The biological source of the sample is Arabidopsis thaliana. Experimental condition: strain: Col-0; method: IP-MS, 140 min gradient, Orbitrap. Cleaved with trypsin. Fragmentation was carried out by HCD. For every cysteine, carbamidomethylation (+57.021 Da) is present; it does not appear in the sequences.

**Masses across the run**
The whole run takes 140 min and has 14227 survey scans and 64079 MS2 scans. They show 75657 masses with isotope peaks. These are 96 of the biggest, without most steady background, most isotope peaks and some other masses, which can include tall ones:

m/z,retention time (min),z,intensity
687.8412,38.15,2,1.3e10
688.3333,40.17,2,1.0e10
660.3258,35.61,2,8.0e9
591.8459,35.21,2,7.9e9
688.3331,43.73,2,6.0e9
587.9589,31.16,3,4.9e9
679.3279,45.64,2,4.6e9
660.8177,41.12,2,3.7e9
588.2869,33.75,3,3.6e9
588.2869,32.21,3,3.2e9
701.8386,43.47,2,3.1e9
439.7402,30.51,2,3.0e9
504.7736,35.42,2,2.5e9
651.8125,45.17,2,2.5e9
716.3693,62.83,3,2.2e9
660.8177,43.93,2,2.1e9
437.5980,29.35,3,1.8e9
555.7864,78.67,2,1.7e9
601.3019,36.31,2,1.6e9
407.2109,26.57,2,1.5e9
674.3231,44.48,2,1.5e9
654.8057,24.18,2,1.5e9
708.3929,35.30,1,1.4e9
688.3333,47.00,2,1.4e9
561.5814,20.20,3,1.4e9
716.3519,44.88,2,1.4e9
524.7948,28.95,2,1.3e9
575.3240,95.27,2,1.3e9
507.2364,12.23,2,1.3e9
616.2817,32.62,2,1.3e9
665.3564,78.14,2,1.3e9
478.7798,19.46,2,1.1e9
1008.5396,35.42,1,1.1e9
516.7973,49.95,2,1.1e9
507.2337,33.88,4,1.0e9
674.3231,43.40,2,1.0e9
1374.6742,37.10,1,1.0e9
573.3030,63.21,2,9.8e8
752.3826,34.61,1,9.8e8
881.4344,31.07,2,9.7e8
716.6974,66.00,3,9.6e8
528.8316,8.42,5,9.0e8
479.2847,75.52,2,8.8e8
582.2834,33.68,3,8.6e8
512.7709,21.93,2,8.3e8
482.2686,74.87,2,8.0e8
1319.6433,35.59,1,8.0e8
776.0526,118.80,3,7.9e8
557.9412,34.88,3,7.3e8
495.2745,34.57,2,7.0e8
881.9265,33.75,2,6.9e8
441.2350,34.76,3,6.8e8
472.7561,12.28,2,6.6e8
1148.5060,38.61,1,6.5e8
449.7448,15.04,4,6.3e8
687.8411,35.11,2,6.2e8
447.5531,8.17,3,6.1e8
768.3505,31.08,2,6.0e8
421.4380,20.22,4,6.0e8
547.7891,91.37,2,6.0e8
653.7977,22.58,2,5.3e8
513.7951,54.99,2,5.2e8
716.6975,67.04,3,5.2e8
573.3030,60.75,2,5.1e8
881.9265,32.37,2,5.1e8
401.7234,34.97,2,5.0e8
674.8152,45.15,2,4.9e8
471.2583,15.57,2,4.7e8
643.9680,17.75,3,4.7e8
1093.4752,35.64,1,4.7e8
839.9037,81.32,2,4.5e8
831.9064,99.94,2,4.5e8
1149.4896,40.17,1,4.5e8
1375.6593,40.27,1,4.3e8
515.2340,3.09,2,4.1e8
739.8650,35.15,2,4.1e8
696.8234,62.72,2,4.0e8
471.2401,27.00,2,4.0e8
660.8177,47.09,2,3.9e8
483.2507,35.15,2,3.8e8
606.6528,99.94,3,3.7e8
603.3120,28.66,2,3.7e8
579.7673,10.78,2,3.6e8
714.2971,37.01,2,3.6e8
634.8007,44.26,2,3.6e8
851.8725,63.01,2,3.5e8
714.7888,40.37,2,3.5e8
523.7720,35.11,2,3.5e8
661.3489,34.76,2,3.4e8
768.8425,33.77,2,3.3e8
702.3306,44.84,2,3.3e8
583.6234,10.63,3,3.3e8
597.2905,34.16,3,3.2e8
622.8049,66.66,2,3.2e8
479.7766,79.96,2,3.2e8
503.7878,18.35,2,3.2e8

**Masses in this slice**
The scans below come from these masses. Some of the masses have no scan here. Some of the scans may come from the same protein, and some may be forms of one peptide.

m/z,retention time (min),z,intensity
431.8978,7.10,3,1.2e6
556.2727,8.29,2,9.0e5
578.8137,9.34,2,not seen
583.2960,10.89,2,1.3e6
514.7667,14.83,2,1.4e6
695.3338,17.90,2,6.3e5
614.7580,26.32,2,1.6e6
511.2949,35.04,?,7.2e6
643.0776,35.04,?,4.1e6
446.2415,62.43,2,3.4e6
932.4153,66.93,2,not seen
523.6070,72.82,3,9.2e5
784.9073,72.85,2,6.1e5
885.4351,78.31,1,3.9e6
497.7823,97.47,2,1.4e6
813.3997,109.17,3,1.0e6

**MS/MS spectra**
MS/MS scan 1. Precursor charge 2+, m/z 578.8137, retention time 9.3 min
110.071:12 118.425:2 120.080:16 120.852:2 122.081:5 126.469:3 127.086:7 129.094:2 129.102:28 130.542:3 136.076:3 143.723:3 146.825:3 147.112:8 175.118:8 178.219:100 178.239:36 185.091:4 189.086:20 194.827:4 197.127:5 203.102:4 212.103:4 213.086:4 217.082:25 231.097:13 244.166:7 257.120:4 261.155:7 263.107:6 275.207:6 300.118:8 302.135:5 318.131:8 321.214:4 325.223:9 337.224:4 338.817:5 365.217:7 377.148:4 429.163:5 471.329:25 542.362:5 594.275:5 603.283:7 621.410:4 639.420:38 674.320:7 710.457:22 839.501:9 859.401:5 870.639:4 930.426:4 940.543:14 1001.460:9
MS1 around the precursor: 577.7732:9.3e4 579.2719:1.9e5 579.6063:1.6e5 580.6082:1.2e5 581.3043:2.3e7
Proposed sequence: SETEAPAPVKK 0.99
Assigned peaks:
129.10: y1-H2O
147.11: y1
189.09: a2
217.08: b2
275.21: y2
300.12: b3-H2O
302.14: internal TEA
318.13: b3
325.22: internal PVK
365.22: internal PAPV
429.16: b4-H2O
471.33: y4
542.36: y5
639.42: y6
710.46: y7
839.50: y8
940.54: y9

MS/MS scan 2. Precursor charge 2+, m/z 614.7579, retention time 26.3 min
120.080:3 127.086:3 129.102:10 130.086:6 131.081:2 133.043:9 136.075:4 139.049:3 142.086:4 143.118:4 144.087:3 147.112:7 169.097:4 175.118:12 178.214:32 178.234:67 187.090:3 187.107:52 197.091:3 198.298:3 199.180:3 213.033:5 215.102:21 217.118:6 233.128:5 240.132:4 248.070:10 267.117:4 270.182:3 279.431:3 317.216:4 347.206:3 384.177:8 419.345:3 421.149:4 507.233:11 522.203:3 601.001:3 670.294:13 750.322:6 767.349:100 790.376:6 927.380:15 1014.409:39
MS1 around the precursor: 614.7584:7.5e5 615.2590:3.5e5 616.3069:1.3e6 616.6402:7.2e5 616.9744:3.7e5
Proposed sequence: DVSCPYCTAR 0.99
Assigned peaks:
133.04: imm C(cam)
136.08: imm Y
175.12: y1
187.11: a2
197.09: b2-H2O
215.10: b2
248.07: internal SC
347.21: y3
384.18: y6++
507.23: y4
522.20: internal PYCT
670.29: y5
750.32: y6-NH3
767.35: y6
927.38: y7
1014.41: y8

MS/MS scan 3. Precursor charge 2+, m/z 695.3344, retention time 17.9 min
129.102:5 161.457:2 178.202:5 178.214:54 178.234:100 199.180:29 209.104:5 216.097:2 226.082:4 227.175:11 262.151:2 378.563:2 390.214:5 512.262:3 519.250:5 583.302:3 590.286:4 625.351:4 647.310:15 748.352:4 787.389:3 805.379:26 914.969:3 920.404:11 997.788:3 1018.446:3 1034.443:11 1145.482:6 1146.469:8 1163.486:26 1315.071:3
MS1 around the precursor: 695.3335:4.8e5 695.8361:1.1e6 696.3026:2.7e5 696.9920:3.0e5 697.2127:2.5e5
Proposed sequence: LIENDGTGAEQSR 0.99
Assigned peaks:
199.18: a2
216.10: internal QS
227.18: b2
262.15: y2
390.21: y3
519.25: y4
590.29: y5
647.31: y6
748.35: y7
805.38: y8
920.40: y9
1034.44: y10
1145.48: y11-H2O
1146.47: y11-NH3
1163.49: y11

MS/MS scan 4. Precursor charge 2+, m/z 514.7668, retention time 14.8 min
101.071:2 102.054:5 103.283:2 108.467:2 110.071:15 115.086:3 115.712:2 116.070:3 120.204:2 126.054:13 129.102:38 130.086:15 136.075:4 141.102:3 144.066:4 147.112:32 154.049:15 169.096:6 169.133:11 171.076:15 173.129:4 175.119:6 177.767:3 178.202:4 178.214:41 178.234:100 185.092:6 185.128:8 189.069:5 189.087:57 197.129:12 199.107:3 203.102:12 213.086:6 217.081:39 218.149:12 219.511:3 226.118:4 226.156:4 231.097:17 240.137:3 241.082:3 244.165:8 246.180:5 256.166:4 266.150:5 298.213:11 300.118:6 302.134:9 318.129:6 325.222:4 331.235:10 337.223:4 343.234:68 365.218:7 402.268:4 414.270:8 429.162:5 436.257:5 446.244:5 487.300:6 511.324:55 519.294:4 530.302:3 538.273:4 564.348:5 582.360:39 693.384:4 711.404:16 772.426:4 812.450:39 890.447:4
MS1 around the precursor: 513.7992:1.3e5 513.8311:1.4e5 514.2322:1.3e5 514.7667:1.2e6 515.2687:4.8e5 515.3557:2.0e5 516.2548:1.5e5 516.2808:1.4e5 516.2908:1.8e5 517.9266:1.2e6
Compared with scan 1, the neutral mass is about 128.09 Da lighter. Shared peaks include that scan's b2, b3 and y1. Shifted by that mass: that scan's y4 to 343.23 (y3 here), y5 to 414.27 (y4 here), y6 to 511.32 (y5 here), y7 to 582.36 (y6 here), y8 to 711.40 (y7 here).
Proposed sequence: SETEAPAPVK 0.99
Assigned peaks:
102.05: imm E
129.10: y1-H2O
130.09: y1-NH3
141.10: internal AP-CO
147.11: y1
169.10: internal AP
169.13: internal PV-CO
189.09: a2
197.13: internal PV
203.10: internal ET-CO
213.09: internal ET-H2O
217.08: b2
231.10: internal ET
246.18: y2
256.17: y5++
266.15: internal PAP
300.12: b3-H2O
302.13: internal TEA
318.13: b3
325.22: y3-H2O
343.23: y3
365.22: internal PAPV
414.27: y4
429.16: b4-H2O
511.32: y5
582.36: y6
711.40: y7
812.45: y8

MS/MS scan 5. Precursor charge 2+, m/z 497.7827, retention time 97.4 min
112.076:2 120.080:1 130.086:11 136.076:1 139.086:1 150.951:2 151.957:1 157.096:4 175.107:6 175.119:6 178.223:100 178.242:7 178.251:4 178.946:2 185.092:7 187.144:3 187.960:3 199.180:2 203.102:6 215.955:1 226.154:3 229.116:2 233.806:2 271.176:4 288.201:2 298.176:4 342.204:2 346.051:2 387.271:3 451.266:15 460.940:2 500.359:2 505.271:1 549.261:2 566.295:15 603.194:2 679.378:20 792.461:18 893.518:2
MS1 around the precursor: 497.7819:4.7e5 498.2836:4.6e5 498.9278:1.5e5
Proposed sequence: TTLLDYIR 0.99
Assigned peaks:
136.08: imm Y
175.11: a2
175.12: y1
185.09: b2-H2O
203.10: b2
271.18: y2-NH3
288.20: y2
298.18: b3-H2O
342.20: internal LLD
451.27: y3
549.26: y4-NH3
566.30: y4
679.38: y5
792.46: y6
893.52: y7

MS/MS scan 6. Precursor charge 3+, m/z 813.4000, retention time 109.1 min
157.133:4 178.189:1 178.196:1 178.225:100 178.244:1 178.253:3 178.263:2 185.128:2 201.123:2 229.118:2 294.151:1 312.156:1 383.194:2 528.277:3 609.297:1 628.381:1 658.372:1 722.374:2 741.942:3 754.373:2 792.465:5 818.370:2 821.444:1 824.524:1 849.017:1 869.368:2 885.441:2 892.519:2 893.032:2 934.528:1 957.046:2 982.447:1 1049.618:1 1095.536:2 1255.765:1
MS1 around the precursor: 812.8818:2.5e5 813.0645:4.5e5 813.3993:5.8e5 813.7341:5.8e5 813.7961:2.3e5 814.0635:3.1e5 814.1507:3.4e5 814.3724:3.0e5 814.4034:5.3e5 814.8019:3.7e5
Proposed sequence: no confident match
Part of the spectrum fits: VEESGEHTILGTGELYLDSIM[Oxidation]K, charge 3, m/z 813.06; its peaks: b2 229.12, y2 294.15, y6 722.37, b8 869.37, y7 885.44, b9 982.45, b10 1095.54

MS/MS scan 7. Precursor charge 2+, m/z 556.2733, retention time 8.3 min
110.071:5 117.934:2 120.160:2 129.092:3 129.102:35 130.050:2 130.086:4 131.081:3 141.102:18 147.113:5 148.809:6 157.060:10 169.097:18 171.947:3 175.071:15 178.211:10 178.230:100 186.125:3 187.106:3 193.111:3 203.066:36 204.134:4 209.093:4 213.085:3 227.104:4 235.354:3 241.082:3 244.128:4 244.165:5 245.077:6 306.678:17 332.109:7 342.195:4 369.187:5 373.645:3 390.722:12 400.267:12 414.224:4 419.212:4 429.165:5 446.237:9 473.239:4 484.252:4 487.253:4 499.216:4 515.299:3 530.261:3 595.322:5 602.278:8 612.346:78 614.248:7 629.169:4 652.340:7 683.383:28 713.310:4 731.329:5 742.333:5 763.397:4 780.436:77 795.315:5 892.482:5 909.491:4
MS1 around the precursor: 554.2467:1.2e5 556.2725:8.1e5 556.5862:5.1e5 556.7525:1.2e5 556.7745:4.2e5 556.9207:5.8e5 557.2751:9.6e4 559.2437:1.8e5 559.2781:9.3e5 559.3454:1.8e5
Proposed sequence: SDEPAPDRPK 0.99
Assigned peaks:
129.10: y1-H2O
130.09: y1-NH3
141.10: internal PA-CO
147.11: y1
169.10: internal PA
175.07: a2
203.07: b2
209.09: internal EP-H2O
213.09: internal PD
227.10: internal EP
244.17: y2
245.08: internal DE
306.68: y5++
332.11: b3
342.20: y6++
369.19: internal PDR
390.72: y7++
400.27: y3
429.17: b4
446.24: y8-H2O++
515.30: y4
595.32: y5-NH3
612.35: y5
683.38: y6
780.44: y7

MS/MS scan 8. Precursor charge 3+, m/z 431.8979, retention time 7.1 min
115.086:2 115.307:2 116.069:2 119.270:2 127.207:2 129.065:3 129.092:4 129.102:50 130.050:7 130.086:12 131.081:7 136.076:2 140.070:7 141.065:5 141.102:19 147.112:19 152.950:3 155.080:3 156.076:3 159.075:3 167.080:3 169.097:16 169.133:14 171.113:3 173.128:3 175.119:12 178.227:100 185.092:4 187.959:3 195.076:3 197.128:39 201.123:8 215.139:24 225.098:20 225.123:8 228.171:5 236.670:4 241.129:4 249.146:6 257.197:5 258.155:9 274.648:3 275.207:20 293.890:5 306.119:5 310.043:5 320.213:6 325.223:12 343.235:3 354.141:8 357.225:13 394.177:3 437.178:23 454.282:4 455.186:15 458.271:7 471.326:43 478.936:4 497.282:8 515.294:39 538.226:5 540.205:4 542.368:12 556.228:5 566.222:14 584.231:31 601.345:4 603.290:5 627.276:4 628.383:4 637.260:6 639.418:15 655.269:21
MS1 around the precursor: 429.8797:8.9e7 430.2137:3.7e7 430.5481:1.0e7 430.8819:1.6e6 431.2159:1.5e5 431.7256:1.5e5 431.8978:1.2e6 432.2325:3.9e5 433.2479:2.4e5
Compared with scan 1, the neutral mass is about 137.06 Da heavier. The peaks in common include scan 1's y1, y2, y4, y5 and y6. Shifted by that mass: that scan's b2 to 354.14 (b3 here), b3 to 455.19 (b4 here).
Proposed sequence: HSETEAPAPVKK 0.99
Assigned peaks:
129.10: y1-H2O
130.09: y1-NH3
147.11: y1
225.10: b2
257.20: y2-H2O
275.21: y2
320.21: y6++
325.22: internal PVK
354.14: b3
437.18: b4-H2O
455.19: b4
471.33: y4
542.37: y5
566.22: b5-H2O
584.23: b5
627.28: a6
637.26: b6-H2O
639.42: y6
655.27: b6

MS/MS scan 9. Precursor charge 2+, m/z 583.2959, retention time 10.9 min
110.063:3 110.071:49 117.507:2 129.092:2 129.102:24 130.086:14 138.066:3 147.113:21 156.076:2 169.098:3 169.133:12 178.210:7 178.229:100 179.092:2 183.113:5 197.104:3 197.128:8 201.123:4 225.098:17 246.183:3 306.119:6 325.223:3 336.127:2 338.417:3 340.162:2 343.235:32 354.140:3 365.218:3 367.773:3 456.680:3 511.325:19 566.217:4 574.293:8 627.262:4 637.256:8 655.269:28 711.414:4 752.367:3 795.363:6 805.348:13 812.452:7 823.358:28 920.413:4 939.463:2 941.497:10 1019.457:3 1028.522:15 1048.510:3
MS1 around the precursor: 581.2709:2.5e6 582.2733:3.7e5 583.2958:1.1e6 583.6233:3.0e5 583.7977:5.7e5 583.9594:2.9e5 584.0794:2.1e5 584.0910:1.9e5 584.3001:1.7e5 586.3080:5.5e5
Relative to scan 8, the neutral mass is about 128.09 Da lighter. Shared peaks include scan 8's b2, b3, b6 and y1. Moved by the same mass: that scan's y4 to 343.24 (y3 here), y6 to 511.33 (y5 here).
Proposed sequence: HSETEAPAPVK 0.99
Assigned peaks:
110.07: imm H
129.10: y1-H2O
130.09: y1-NH3
147.11: y1
169.10: internal AP
169.13: internal PV-CO
197.10: a2
197.13: internal PV
225.10: b2
246.18: y2
325.22: y3-H2O
336.13: b3-H2O
343.24: y3
354.14: b3
365.22: internal PAPV
511.33: y5
566.22: b5-H2O
574.29: precursor-H2O++
637.26: b6-H2O
655.27: b6
711.41: y7
795.36: a8
805.35: b8-H2O
812.45: y8
823.36: b8
920.41: b9
941.50: y9
1028.52: y10

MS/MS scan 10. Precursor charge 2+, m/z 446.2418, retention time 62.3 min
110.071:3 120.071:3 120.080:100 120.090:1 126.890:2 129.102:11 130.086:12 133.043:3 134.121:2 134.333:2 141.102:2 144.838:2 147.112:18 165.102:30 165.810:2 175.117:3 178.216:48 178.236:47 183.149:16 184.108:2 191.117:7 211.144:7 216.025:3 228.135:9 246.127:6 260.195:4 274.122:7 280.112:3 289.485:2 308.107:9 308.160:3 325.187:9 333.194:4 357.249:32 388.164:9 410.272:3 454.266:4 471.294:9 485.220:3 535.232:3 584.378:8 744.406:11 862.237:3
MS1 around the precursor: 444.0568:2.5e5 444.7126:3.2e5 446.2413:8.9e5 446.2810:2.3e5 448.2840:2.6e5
Proposed sequence: FCLNPIK 0.99
Assigned peaks:
120.08: imm F
129.10: y1-H2O
130.09: y1-NH3
133.04: imm C(cam)
147.11: y1
183.15: internal PI-CO
211.14: internal PI
228.14: internal LN
246.13: internal CL-CO
260.20: y2
274.12: internal CL
280.11: a2
308.11: b2
325.19: internal LNP
357.25: y3
388.16: internal CLN
454.27: y4-NH3
471.29: y4
485.22: internal CLNP
535.23: b4
584.38: y5
744.41: y6

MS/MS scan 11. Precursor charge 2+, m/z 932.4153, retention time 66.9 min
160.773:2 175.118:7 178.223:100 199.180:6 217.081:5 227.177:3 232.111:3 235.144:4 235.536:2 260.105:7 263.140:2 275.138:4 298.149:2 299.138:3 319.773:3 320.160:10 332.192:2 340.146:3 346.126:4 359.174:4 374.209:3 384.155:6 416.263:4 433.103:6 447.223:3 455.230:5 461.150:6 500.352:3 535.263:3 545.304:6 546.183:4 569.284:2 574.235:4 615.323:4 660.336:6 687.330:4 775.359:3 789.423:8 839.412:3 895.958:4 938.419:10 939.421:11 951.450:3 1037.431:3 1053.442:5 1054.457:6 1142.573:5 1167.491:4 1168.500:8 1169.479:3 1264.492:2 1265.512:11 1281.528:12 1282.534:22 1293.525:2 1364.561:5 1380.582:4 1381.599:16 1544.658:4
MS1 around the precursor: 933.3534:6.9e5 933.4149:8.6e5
Proposed sequence: no peptide assigned

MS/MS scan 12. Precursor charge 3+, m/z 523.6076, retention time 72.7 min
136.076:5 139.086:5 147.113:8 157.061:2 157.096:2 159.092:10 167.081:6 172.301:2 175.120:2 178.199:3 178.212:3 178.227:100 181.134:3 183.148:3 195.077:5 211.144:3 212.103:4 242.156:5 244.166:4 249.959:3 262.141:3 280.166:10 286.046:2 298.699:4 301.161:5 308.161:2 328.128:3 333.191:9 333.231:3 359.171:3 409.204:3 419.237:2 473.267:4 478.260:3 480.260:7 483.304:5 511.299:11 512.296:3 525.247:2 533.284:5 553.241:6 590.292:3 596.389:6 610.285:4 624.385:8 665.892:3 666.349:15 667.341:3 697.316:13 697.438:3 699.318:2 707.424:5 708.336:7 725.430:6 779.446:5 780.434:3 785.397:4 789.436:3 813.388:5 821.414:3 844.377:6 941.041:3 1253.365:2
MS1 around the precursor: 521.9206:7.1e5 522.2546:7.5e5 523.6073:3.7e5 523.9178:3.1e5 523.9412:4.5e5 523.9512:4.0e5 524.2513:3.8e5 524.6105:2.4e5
Proposed sequence: GSRPLLTFSSNFDK 0.99
Assigned peaks:
147.11: y1
262.14: y2
301.16: b3
409.20: y3
480.26: b9++
483.30: a5
511.30: b5
596.39: a6
610.29: y5
624.39: b6
697.32: y6
697.44: a7
707.42: b7-H2O
725.43: b7
844.38: y7

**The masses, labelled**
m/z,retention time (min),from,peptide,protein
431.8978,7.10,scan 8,HSETEAPAPVKK,BRIX1-2
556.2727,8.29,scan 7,SDEPAPDRPK,BRIX1-2
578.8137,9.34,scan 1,SETEAPAPVKK,BRIX1-2
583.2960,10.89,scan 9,HSETEAPAPVK,BRIX1-2
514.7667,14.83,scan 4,SETEAPAPVK,BRIX1-2
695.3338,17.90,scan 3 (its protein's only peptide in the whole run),LIENDGTGAEQSR,Uncharacterized protein (A0A654G1Z7) (rests on one peptide)
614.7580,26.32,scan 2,DVSCPYCTAR,At1g62020
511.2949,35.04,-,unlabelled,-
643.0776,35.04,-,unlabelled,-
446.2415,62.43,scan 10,FCLNPIK,BRIX1-2 (or a close relative)
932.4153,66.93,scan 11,unlabelled,-
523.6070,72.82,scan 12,GSRPLLTFSSNFDK,BRIX1-2
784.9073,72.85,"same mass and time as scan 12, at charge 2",GSRPLLTFSSNFDK,BRIX1-2
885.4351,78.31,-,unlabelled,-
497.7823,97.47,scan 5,TTLLDYIR,At1g17220
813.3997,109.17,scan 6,unlabelled,-

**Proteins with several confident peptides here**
- Scans 1, 4, 7, 8, 9, 10 and 12: 7 peptides of Ribosome biogenesis protein BRX1 homolog 2 (BRIX1-2, Q9C928). These scans cover residues 7-28, 159-172 and 247-253 of its 320 residues. 1 of the peptides could also come from a close relative.